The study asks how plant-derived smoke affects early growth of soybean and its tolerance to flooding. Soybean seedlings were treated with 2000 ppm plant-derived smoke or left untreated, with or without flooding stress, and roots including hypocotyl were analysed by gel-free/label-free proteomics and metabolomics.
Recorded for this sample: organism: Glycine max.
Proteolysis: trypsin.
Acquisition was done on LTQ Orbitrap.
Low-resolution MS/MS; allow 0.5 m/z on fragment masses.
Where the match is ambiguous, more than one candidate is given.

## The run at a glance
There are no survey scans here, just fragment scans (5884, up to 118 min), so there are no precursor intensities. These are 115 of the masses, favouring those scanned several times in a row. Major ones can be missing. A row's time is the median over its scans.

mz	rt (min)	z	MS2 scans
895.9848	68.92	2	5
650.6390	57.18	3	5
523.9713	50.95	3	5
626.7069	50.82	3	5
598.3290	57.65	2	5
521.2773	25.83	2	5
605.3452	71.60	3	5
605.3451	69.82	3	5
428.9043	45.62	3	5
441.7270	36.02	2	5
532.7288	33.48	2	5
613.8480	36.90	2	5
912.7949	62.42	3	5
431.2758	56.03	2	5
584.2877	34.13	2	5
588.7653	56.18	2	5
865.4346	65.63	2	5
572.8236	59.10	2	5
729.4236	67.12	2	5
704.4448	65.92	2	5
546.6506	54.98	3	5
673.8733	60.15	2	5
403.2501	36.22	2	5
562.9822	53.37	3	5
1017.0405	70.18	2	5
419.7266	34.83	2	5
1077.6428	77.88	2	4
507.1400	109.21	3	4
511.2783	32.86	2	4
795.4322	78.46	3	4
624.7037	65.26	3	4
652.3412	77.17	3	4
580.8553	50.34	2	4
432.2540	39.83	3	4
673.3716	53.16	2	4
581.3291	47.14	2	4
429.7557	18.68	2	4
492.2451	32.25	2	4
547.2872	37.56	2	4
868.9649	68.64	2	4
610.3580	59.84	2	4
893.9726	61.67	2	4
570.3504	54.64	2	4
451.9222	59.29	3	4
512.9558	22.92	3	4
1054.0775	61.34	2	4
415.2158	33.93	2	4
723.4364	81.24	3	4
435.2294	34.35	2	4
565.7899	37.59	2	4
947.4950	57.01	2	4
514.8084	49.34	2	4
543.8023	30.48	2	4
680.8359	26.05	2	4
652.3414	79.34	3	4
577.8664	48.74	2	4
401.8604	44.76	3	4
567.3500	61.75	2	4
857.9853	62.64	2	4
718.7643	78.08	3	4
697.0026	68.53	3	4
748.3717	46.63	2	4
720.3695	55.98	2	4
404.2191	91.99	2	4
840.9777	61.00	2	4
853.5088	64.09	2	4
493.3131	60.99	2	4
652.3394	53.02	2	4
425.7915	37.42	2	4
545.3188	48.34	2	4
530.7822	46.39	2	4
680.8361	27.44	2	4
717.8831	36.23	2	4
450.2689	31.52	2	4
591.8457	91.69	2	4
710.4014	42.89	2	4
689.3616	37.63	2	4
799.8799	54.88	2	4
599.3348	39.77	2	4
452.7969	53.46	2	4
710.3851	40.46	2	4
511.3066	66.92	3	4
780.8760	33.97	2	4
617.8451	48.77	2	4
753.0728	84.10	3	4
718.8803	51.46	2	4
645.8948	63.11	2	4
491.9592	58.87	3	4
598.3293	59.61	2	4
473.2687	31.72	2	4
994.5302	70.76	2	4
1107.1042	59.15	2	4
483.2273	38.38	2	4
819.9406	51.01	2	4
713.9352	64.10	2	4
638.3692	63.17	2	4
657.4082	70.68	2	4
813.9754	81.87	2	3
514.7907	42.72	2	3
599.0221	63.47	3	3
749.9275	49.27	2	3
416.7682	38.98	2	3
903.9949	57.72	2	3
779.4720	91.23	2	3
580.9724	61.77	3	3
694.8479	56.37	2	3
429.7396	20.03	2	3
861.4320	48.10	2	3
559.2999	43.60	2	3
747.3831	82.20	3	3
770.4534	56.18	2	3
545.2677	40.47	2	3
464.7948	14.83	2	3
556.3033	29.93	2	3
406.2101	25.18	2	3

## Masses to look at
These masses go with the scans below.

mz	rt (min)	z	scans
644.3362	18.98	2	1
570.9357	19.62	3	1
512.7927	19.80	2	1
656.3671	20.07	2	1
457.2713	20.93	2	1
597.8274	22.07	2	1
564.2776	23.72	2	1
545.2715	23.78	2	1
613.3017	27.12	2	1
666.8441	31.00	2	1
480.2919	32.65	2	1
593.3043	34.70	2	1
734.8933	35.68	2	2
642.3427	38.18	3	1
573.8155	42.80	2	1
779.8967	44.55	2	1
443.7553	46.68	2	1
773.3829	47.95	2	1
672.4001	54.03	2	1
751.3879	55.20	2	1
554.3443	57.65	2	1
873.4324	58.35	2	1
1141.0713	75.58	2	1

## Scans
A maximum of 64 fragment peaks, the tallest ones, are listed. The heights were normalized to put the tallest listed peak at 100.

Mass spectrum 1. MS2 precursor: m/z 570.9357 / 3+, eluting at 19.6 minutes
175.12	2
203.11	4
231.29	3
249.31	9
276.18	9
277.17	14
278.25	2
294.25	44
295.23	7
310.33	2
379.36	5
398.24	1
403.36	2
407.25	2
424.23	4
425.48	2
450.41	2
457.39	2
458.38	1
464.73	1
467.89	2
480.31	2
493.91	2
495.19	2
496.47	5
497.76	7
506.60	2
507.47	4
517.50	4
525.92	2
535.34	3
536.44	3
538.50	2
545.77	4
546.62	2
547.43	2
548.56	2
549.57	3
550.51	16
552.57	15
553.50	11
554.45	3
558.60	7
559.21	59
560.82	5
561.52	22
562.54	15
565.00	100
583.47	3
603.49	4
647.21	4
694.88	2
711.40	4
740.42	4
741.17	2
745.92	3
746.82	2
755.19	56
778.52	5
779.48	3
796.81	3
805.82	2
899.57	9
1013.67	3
Labelled peaks: 496.47: y9(2+); 545.77: y10(2+) +V; 603.49: y11(2+) +D; 711.40: y13(2+) +ES; 755.19: y14(2+) +S; 203.11: b2 +TT; 565.00: prec-H2O(3+)
Peptide matches: {"TTSESDVSVHSTFASR": 0.99}

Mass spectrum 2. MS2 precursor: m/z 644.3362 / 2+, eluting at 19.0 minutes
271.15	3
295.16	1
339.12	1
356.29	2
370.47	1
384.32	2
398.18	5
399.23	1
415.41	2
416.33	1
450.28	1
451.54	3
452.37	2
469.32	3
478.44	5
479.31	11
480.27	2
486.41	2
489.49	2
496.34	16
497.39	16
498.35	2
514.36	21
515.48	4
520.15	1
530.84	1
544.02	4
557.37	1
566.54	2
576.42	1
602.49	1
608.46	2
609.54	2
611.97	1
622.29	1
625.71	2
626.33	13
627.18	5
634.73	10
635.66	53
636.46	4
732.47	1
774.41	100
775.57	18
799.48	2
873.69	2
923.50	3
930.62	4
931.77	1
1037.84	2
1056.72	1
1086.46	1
Labelled peaks: 774.41: y8; 873.69: y9 +V; 930.62: y10 +G; 514.36: b6; 398.18: b5-NH3; 496.34: b6-H2O; 497.39: b6-NH3; 635.66: prec-H2O(2+); 399.23: b5-NH3 M+1; 498.35: b6-NH3 M+1; 515.48: b6 M+1; 775.57: y8 M+1; 931.77: y10 M+1
Peptide matches: {"VGSNGVPTSGSLGR": 0.99}

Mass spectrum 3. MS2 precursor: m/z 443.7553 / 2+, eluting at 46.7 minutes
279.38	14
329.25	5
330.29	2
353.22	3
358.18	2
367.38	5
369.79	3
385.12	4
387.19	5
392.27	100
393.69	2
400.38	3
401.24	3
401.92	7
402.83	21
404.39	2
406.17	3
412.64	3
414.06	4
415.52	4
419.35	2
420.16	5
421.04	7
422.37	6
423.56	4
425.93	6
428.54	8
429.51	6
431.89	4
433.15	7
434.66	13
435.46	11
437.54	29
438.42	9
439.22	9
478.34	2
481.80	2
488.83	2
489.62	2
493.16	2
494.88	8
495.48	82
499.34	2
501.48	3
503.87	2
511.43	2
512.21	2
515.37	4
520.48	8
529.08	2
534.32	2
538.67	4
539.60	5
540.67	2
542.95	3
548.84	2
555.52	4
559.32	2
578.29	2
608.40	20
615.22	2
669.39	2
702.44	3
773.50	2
Labelled peaks: 279.38: y2 +PY; 392.27: y3 +L; 520.48: y4 +Q; 773.50: y7 +GPV; 367.38: b4; 495.48: b5 +Q; 608.40: b6 +L; 434.66: prec-H2O(2+)
Peptide matches: {"LGPVQLPY": 0.90}

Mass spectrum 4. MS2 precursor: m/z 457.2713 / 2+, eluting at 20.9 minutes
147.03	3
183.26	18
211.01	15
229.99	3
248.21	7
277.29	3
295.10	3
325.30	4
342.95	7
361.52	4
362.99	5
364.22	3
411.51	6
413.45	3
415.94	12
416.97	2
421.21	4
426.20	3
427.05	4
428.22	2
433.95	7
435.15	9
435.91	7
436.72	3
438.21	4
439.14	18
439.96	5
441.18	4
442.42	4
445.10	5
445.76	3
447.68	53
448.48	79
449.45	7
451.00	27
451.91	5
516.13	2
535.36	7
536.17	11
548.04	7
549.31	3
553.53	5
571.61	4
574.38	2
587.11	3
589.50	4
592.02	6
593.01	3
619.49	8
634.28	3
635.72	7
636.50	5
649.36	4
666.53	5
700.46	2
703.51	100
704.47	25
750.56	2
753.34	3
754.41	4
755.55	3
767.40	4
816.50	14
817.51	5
Labelled peaks: 147.03: y1 +K; 248.21: y2 +T; 589.50: y5 +EVI; 703.51: y6 +N; 816.50: y7 +L; 211.01: b2 +PL; 325.30: b3 +N; 666.53: b6 +EVI; 767.40: b7 +T; 535.36: b5-H2O; 536.17: b5-NH3; 649.36: b6-NH3; 183.26: a2; 448.48: prec-H2O(2+); 704.47: y6 M+1; 817.51: y7 M+1
Peptide matches: {"PLNEVITK": 0.75, "PLNEVTIK": 0.25}
More than one sequence is compatible with the scan.

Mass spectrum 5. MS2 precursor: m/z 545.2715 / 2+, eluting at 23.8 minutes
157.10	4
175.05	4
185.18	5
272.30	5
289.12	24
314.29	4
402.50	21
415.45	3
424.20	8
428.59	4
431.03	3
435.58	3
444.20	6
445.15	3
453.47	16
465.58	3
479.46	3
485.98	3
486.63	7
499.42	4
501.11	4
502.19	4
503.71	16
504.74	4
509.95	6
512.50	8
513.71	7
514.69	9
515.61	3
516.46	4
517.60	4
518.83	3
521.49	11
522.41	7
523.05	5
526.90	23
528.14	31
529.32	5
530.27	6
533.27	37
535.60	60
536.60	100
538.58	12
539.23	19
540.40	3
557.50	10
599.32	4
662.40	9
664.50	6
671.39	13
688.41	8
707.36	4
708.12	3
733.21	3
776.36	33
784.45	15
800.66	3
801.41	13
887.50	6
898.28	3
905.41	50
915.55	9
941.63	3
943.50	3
Labelled peaks: 175.05: y1 +R; 289.12: y2 +N; 402.50: y3 +L; 533.27: y4 +M; 662.40: y5 +E; 776.36: y6 +N; 905.41: y7 +E; 453.47: y7(2+); 185.18: b2 +AL; 314.29: b3 +E; 557.50: b5 +NE; 688.41: b6 +M; 801.41: b7 +L; 915.55: b8 +N; 539.23: b5-H2O; 671.39: b6-NH3; 784.45: b7-NH3; 536.60: prec-H2O(2+)
Peptide matches: {"ALENEMLNR": 0.99}

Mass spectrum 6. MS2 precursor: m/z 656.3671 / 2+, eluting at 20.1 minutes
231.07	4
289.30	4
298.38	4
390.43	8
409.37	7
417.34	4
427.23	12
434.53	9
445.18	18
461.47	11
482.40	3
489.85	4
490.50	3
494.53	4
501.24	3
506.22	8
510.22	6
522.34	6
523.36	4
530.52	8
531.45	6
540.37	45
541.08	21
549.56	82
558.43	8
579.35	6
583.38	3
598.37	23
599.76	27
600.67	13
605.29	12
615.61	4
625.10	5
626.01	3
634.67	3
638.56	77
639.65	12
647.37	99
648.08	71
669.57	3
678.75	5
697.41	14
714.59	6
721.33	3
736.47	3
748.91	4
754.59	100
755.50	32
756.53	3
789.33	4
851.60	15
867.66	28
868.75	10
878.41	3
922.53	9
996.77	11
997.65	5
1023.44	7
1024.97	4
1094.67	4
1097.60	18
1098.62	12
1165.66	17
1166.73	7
Labelled peaks: 289.30: y3 +AAK; 390.43: y4 +T; 461.47: y5 +A; 598.37: y6 +H; 697.41: y7 +V; 754.59: y8 +G; 867.66: y9 +I; 434.53: y9(2+); 996.77: y10 +E; 1097.60: y11 +T; 549.56: y11(2+); 599.76: y12(2+) +T; 445.18: b4; 558.43: b5 +I; 615.61: b6 +G; 714.59: b7 +V; 851.60: b8 +H; 922.53: b9 +A; 1023.44: b10 +T; 1094.67: b11 +A; 1165.66: b12 +A; 736.47: y8-H2O; 298.38: b3-H2O; 427.23: b4-H2O; 540.37: b5-H2O; 417.34: a4; 530.52: a5; 647.37: prec-H2O(2+); 755.50: y8 M+1; 868.75: y9 M+1; 997.65: y10 M+1; 1098.62: y11 M+1; 1166.73: b12 M+1
Peptide matches: {"ITTEIGVHATAAK": 0.99}

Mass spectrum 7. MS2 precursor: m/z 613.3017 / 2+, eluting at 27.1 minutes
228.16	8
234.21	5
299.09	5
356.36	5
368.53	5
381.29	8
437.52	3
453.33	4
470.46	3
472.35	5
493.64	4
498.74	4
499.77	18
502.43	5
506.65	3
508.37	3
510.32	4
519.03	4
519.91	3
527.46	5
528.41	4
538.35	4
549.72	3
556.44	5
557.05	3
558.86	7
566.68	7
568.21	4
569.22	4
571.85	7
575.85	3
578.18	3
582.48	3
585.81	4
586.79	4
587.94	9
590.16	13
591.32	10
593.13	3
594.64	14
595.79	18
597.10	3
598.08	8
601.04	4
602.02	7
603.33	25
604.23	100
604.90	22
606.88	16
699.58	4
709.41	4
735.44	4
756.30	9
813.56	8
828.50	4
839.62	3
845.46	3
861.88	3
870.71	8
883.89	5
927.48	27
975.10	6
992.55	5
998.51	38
Labelled peaks: 234.21: y2 +SK; 381.29: y3 +F; 756.30: y7; 813.56: y8 +G; 927.48: y10 +GG; 998.51: y11 +A; 499.77: y11(2+); 228.16: b2 +LN; 356.36: b4 +AG; 527.46: b7 +GGG; 845.46: b10 +GNF; 992.55: b11 +F; 453.33: b6-NH3; 828.50: b10-NH3; 604.23: prec-H2O(2+)
Peptide matches: {"LNAGGGGGNFFSK": 0.99}

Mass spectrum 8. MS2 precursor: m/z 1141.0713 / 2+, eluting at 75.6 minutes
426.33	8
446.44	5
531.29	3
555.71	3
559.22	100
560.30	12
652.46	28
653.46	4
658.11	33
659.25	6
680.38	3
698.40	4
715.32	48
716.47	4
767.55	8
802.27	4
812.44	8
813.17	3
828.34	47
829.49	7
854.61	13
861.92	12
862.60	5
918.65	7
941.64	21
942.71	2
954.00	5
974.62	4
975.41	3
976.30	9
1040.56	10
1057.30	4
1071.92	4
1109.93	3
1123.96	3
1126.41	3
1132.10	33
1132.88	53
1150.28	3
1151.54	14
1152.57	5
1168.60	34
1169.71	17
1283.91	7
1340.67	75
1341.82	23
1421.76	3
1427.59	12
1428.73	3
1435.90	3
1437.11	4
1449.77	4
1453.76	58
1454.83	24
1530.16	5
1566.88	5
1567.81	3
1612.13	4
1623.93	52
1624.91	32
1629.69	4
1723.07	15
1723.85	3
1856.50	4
Labelled peaks: 426.33: y4; 652.46: y6 +LL; 767.55: y7 +D; 854.61: y8 +S; 1040.56: y9 +W; 1168.60: y10 +Q; 1340.67: y12 +GD; 1453.76: y13 +I; 1566.88: y14 +I; 1623.93: y15 +G; 812.44: y15(2+); 1723.07: y16 +V; 861.92: y16(2+); 918.65: y17(2+) +I; 1057.30: y19(2+) +YN; 446.44: b4; 559.22: b5 +I; 658.11: b6 +V; 715.32: b7 +G; 828.34: b8 +I; 941.64: b9 +I; 1427.59: b13; 1629.69: b15 +SD; 1151.54: y10-NH3; 1435.90: y13-H2O; 698.40: b7-NH3; 531.29: a5; 1132.10: prec-H2O(2+); 560.30: b5 M+1; 653.46: y6 M+1; 659.25: b6 M+1; 716.47: b7 M+1; 829.49: b8 M+1; 942.71: b9 M+1; 1152.57: y10-NH3 M+1; 1169.71: y10 M+1; 1341.82: y12 M+1; 1428.73: b13 M+1; 1454.83: y13 M+1; 1567.81: y14 M+1; 1624.91: y15 M+1
Peptide matches: {"[Gln->pyro-Glu]-QGYNIVGIIGDQWSDLLGGHR": 0.99}

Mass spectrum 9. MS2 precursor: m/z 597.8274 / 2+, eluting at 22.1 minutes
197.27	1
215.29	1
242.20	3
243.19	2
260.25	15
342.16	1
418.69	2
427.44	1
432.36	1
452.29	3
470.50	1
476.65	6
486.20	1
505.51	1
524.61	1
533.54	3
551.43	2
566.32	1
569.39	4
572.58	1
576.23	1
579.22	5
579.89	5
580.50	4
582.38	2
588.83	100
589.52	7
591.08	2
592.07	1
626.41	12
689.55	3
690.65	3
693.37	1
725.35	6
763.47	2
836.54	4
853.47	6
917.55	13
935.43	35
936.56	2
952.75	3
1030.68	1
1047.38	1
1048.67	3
Labelled peaks: 260.25: y2 +LK; 725.35: y7; 853.47: y8 +Q; 533.54: y10(2+) +LV; 763.47: b7; 935.43: b9 +GD; 242.20: y2-H2O; 836.54: y8-NH3; 452.29: b4-H2O; 917.55: b9-H2O; 626.41: y6 or b6; 588.83: prec-H2O(2+); 936.56: b9 M+1
Peptide matches: {"ELVQVGHGDLK": 0.99}

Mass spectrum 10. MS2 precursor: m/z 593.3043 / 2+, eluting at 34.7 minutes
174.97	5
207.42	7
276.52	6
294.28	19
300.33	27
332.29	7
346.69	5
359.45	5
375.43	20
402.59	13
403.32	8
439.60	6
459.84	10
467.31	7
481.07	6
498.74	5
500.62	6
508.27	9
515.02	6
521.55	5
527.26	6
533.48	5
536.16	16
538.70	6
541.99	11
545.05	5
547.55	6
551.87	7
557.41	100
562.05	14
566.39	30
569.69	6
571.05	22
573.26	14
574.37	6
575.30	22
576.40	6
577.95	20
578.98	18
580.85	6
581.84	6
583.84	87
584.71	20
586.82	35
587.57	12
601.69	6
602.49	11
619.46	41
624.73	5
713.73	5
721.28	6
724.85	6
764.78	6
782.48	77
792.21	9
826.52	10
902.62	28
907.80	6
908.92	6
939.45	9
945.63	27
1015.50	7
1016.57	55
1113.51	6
Labelled peaks: 619.46: y5; 782.48: y6 +Y; 945.63: y7 +Y; 1016.57: y8 +A; 557.41: y9(2+) +P; 403.32: b4; 566.39: b5 +Y; 939.45: b8 +PEF; 602.49: y5-NH3; 375.43: y3-H2O or a4; 583.84: prec-H2O(2+)
Peptide matches: {"APAYYPEFVK picked at isotope +1": 0.99}

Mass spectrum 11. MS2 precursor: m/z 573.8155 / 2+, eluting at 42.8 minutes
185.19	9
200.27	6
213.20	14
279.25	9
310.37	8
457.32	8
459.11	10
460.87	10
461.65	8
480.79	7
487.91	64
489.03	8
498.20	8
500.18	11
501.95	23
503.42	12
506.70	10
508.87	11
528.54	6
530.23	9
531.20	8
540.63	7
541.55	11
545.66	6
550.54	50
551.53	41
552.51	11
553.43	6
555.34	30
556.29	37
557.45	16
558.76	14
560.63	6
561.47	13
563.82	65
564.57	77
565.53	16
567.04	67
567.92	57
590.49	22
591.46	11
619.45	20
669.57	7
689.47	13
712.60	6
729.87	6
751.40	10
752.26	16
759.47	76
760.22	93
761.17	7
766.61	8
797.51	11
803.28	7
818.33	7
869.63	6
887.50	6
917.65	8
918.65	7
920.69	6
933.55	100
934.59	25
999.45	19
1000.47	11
Labelled peaks: 503.42: y4; 590.49: y5 +S; 689.47: y6 +V; 818.33: y7 +E; 933.55: y8 +D; 213.20: b2 +LV; 457.32: b4 +DE; 556.29: b5 +V; 999.45: b9; 310.37: b3-H2O; 185.19: a2; 564.57: prec-H2O(2+); 557.45: b5 M+1; 591.46: y5 M+1; 934.59: y8 M+1; 1000.47: b9 M+1
Peptide matches: {"LVDEVSGWLK picked at isotope +1": 0.99}

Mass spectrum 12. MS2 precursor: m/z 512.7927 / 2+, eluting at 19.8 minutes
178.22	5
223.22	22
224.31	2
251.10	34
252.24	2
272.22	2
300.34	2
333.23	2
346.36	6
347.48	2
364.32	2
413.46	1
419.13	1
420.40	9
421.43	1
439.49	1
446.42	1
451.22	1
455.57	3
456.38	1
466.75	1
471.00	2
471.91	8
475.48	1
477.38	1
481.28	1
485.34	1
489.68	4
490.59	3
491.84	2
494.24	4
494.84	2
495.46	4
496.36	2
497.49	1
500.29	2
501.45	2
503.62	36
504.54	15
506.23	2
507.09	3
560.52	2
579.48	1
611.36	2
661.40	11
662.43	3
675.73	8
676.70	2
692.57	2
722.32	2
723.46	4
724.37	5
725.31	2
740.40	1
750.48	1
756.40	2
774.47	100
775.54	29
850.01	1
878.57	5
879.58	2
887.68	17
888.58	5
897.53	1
Labelled peaks: 333.23: y3 +GEK; 661.40: y6 +TNI; 774.47: y7 +L; 887.68: y8 +I; 251.10: b2 +HI; 692.57: b6; 878.57: b8 +GE; 756.40: y7-H2O; 346.36: b3-H2O; 223.22: a2; 503.62: prec-H2O(2+); 662.43: y6 M+1; 775.54: y7 M+1; 879.58: b8 M+1; 888.58: y8 M+1
Peptide matches: {"HILTNIGEK": 0.99}

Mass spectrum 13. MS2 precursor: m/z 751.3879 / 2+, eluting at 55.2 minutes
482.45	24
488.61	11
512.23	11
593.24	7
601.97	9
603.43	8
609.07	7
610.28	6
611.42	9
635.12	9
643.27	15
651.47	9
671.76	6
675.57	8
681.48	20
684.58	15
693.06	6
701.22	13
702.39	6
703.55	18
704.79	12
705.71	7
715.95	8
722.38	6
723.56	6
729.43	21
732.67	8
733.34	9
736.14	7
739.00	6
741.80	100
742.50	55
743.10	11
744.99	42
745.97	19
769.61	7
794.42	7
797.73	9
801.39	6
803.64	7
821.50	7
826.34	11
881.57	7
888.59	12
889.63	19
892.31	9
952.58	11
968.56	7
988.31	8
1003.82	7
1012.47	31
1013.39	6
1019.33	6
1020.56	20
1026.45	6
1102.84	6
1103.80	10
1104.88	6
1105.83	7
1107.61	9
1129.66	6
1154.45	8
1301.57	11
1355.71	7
Labelled peaks: 482.45: y4; 681.48: y6 +AQ; 794.42: y7 +L; 881.57: y8 +S; 968.56: y9 +S; 1154.45: y10 +W; 1301.57: y11 +F; 651.47: y11(2+); 701.22: y12(2+) +V; 821.50: b7; 892.31: b8 +A; 1020.56: b9 +Q; 1107.61: b10 +S; 1355.71: b12 +FT; 603.43: b5-H2O; 803.64: b7-H2O; 742.50: prec-H2O(2+)
Peptide matches: {"TVFWSSLAQSFTK": 0.99}

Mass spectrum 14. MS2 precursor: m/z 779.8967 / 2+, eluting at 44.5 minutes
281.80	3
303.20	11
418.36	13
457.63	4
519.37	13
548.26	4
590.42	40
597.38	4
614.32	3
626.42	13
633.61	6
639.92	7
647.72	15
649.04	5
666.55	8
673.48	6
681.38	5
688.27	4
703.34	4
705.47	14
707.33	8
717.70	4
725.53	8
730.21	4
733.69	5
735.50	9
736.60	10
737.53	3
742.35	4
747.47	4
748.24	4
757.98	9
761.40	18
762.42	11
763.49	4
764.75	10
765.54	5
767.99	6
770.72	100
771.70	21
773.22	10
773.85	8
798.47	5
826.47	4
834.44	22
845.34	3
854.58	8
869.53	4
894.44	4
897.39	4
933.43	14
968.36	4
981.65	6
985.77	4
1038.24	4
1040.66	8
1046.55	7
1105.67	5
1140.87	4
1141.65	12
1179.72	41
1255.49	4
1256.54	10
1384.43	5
Labelled peaks: 303.20: y2 +QR; 418.36: y3 +D; 519.37: y4 +T; 705.47: y5 +W; 834.44: y6 +E; 933.43: y7 +V; 1046.55: y8 +L; 626.42: b6; 725.53: b7 +V; 854.58: b8 +E; 1040.66: b9 +W; 1141.65: b10 +T; 1256.54: b11 +D; 770.72: prec-H2O(2+)
Peptide matches: {"ELQAALVEWTDQR": 0.99}

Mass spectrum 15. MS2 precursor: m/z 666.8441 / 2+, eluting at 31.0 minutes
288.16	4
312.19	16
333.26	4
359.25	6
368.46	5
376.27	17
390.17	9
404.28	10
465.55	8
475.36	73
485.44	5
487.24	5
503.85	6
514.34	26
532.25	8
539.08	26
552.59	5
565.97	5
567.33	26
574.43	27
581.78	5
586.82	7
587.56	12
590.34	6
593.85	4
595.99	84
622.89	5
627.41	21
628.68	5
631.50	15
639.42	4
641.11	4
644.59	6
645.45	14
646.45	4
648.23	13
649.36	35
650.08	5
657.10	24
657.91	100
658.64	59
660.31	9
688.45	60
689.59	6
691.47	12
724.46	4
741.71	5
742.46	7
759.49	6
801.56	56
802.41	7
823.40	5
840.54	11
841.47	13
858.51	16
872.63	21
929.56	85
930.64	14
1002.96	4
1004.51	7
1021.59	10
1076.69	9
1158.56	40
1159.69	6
Labelled peaks: 312.19: y2 +HR; 475.36: y3 +Y; 574.43: y4 +V; 688.45: y5 +N; 801.56: y6 +L; 872.63: y7 +A; 929.56: y8 +G; 465.55: y8(2+); 1076.69: y9 +F; 539.08: y9(2+); 567.33: y10(2+) +G; 595.99: y11(2+) +G; 631.50: y12(2+) +A; 404.28: b5; 532.25: b7 +GA; 645.45: b8 +L; 759.49: b9 +N; 858.51: b10 +V; 1021.59: b11 +Y; 1158.56: b12 +H; 514.34: b7-H2O; 627.41: b8-H2O; 742.46: b9-NH3; 840.54: b10-H2O; 841.47: b10-NH3; 1004.51: b11-NH3; 376.27: a5; 657.91: prec-H2O(2+); 646.45: b8 M+1; 689.59: y5 M+1; 802.41: y6 M+1; 930.64: y8 M+1; 1159.69: b12 M+1
Peptide matches: {"AAGGFGALNVYHR": 0.99}

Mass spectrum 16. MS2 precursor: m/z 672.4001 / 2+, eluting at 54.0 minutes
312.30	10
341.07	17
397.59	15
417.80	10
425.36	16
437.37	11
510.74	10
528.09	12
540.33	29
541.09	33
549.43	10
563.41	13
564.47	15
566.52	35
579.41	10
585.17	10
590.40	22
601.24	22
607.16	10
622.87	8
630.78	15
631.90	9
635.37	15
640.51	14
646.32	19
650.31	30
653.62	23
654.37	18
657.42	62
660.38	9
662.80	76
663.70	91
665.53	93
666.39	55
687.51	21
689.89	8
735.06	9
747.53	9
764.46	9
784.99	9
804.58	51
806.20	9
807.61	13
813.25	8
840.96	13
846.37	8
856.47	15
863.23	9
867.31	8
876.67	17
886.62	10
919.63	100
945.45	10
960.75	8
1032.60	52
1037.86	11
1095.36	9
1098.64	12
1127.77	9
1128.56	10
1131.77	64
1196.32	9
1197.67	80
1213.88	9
Labelled peaks: 657.42: y6; 804.58: y7 +F; 919.63: y8 +D; 1032.60: y9 +L; 1131.77: y10 +V; 566.52: y10(2+); 312.30: b3 +IVV; 425.36: b4 +L; 540.33: b5 +D; 687.51: b6 +F; 1098.64: b10; 1197.67: b11 +V; 663.70: prec-H2O(2+)
Peptide matches: {"IVVLDFPSNLVK": 0.99}

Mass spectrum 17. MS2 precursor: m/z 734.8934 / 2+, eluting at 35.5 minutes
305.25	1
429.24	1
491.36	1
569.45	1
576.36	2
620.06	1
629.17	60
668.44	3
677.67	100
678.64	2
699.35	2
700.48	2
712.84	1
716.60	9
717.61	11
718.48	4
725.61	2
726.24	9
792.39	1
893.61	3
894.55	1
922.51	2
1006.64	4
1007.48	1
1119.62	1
Labelled peaks: 893.61: y8; 1006.64: y9 +I; 629.17: y11(2+) +HL; 677.67: y12(2+) +P; 576.36: b5; 668.44: y12-H2O(2+); 726.24: prec-H2O(2+); 894.55: y8 M+1; 1007.48: y9 M+1
Peptide matches: {"DPHLITPNALSYK": 0.85, "none of these": 0.15}

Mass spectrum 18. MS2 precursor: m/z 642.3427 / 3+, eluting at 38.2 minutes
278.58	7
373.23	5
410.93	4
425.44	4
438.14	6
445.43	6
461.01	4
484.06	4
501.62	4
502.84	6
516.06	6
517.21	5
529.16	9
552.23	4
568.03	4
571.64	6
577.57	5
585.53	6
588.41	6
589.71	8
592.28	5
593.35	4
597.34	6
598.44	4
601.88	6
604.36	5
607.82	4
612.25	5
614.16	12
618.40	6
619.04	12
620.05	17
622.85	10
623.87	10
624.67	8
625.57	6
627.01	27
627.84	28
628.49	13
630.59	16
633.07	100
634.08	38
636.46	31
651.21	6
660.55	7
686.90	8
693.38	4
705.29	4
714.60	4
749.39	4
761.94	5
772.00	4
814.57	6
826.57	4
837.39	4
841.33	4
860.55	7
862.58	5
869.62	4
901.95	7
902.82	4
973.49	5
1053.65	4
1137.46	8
Labelled peaks: no ion series assigned
Peptide matches: not identified

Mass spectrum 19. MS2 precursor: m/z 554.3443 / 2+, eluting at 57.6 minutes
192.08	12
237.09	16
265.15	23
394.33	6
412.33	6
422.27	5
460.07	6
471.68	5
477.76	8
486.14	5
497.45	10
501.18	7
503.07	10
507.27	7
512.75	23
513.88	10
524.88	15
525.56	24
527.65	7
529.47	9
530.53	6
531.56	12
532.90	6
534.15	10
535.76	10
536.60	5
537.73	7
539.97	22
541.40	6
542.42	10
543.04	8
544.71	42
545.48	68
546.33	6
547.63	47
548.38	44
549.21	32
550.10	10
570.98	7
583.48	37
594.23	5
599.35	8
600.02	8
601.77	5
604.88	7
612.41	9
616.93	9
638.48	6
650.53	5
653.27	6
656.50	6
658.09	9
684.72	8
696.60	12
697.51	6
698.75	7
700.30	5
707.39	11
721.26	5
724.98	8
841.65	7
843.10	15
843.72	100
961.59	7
Labelled peaks: 583.48: y5; 696.60: y6 +L; 843.72: y7 +F; 265.15: b2 +YT; 412.33: b3 +F; 525.56: b4 +L; 961.59: b8; 394.33: b3-H2O; 507.27: b4-H2O; 237.09: a2; 545.48: prec-H2O(2+); 697.51: y6 M+1
Peptide matches: {"YTFLPILIK": 0.99}

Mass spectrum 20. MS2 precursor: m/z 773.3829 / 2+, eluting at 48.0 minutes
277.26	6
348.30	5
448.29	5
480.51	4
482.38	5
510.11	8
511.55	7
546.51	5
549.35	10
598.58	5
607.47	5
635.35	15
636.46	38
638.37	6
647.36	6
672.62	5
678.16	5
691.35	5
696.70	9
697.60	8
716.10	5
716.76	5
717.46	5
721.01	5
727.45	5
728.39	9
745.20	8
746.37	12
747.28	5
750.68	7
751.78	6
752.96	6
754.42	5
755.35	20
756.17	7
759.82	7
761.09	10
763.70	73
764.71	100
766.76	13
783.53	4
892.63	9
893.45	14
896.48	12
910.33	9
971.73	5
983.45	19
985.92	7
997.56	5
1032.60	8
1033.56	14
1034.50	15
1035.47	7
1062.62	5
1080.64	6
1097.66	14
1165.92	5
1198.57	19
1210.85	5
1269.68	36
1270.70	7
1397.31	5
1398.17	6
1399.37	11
Labelled peaks: 448.29: y3 +WDK; 549.35: y4 +T; 636.46: y5 +S; 783.53: y6 +F; 896.48: y7 +L; 983.45: y8 +S; 1097.66: y9 +N; 1198.57: y10 +T; 1269.68: y11 +A; 635.35: y11(2+); 277.26: b2 +LY; 348.30: b3 +A; 910.33: b8; 997.56: b9 +S; 746.37: b7-NH3; 892.63: b8-H2O; 893.45: b8-NH3; 764.71: prec-H2O(2+); 747.28: b7-NH3 M+1; 1270.70: y11 M+1
Peptide matches: {"LYATNSLFSTWDK": 0.99}

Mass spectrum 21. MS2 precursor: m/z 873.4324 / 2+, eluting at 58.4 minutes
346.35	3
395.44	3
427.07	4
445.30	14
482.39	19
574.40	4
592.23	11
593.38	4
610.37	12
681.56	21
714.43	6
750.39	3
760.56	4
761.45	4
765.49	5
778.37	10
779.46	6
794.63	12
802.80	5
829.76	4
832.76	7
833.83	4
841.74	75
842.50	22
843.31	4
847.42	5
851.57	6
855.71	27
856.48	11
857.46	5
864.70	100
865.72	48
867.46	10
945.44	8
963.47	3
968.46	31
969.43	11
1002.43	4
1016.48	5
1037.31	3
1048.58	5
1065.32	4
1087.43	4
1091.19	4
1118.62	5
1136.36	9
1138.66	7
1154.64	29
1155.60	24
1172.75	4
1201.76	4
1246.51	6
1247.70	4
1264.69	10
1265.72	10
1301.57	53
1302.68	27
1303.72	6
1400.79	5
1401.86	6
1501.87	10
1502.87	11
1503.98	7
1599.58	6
Against scan 13, this peptide measures about 244.09 Da heavier. The peaks in common include scan 13's y4, y6, y7, y9, y10 and y11. Shifted by that mass: that scan's b8 to 1136.36 (b10 here), b9 to 1264.69 (b11 here).
Labelled peaks: 395.44: y3 +FTK; 482.39: y4 +S; 610.37: y5 +Q; 681.56: y6 +A; 794.63: y7 +L; 968.46: y9 +SS; 1154.64: y10 +W; 1301.57: y11 +F; 1400.79: y12 +V; 1501.87: y13 +T; 346.35: b3 +PM[Oxidation]T; 445.30: b4 +V; 592.23: b5 +F; 778.37: b6 +W; 1136.36: b10; 1264.69: b11 +Q; 574.40: b5-H2O; 760.56: b6-H2O; 847.42: b7-H2O; 1118.62: b10-H2O; 1246.51: b11-H2O; 750.39: a6; 864.70: prec-H2O(2+); 779.46: b6 M+1; 969.43: y9 M+1; 1155.60: y10 M+1; 1265.72: b11 M+1; 1302.68: y11 M+1; 1502.87: y13 M+1
Peptide matches: {"PM[Oxidation]TVFWSSLAQSFTK": 0.98}

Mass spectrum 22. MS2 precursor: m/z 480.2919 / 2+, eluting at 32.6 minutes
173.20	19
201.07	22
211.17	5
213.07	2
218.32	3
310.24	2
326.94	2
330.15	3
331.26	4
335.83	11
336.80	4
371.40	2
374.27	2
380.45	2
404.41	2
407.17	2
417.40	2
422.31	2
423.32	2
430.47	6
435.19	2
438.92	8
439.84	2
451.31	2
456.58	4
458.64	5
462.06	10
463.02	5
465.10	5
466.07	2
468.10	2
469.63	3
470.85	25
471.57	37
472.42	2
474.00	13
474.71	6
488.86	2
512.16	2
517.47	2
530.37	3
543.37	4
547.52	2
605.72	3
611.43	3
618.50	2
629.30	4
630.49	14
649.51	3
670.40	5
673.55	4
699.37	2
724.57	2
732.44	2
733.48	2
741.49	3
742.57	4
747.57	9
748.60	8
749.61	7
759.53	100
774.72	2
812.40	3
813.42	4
Labelled peaks: 218.32: y2 +AK; 331.26: y3 +I; 543.37: y5 +IV; 630.49: y6 +S; 759.53: y7 +E; 201.07: b2 +SI; 330.15: b3 +E; 530.37: b5 +SI; 629.30: b6 +V; 813.42: b8 +IA; 741.49: y7-H2O; 611.43: b6-H2O; 173.20: a2; 471.57: prec-H2O(2+)
Peptide matches: {"SIESIVIAK": 0.99}

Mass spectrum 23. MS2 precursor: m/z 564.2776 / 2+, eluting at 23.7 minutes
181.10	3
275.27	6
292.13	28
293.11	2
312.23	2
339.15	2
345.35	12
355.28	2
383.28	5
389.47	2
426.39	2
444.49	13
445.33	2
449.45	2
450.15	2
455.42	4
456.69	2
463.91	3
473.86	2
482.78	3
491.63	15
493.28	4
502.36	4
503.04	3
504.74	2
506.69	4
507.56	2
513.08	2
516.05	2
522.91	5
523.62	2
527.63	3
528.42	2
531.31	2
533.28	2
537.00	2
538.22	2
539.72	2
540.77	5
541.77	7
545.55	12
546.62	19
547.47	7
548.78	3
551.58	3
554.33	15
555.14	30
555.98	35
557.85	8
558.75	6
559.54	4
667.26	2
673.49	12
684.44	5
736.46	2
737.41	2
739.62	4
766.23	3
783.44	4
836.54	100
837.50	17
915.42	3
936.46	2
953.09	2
Labelled peaks: 345.35: y3 +GLR; 444.49: y4 +V; 673.49: y6 +ND; 836.54: y7 +Y; 292.13: b2 +YQ; 455.42: b3 +Y; 684.44: b5 +ND; 783.44: b6 +V; 426.39: y4-H2O; 275.27: b2-NH3; 667.26: b5-NH3; 936.46: b8-NH3; 555.14: prec-H2O(2+); 445.33: y4 M+1; 837.50: y7 M+1
Peptide matches: {"YQYNDVGLR": 0.99}

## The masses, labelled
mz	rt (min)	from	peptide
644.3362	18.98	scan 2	VGSNGVPTSGSLGR
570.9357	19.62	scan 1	TTSESDVSVHSTFASR
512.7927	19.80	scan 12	HILTNIGEK
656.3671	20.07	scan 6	ITTEIGVHATAAK
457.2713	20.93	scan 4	PLNEVITK (uncertain)
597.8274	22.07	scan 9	ELVQVGHGDLK
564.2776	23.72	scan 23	YQYNDVGLR
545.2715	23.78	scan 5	ALENEMLNR
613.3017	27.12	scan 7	LNAGGGGGNFFSK
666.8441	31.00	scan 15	AAGGFGALNVYHR
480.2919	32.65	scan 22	SIESIVIAK
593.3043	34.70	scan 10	APAYYPEFVK picked at isotope +1
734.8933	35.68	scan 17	DPHLITPNALSYK
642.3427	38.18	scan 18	not assigned
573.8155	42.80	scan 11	LVDEVSGWLK picked at isotope +1
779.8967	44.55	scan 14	ELQAALVEWTDQR
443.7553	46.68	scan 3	LGPVQLPY
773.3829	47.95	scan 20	LYATNSLFSTWDK
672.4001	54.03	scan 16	IVVLDFPSNLVK
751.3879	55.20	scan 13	TVFWSSLAQSFTK
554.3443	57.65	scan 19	YTFLPILIK
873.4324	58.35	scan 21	PM[Oxidation]TVFWSSLAQSFTK
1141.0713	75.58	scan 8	[Gln->pyro-Glu]-QGYNIVGIIGDQWSDLLGGHR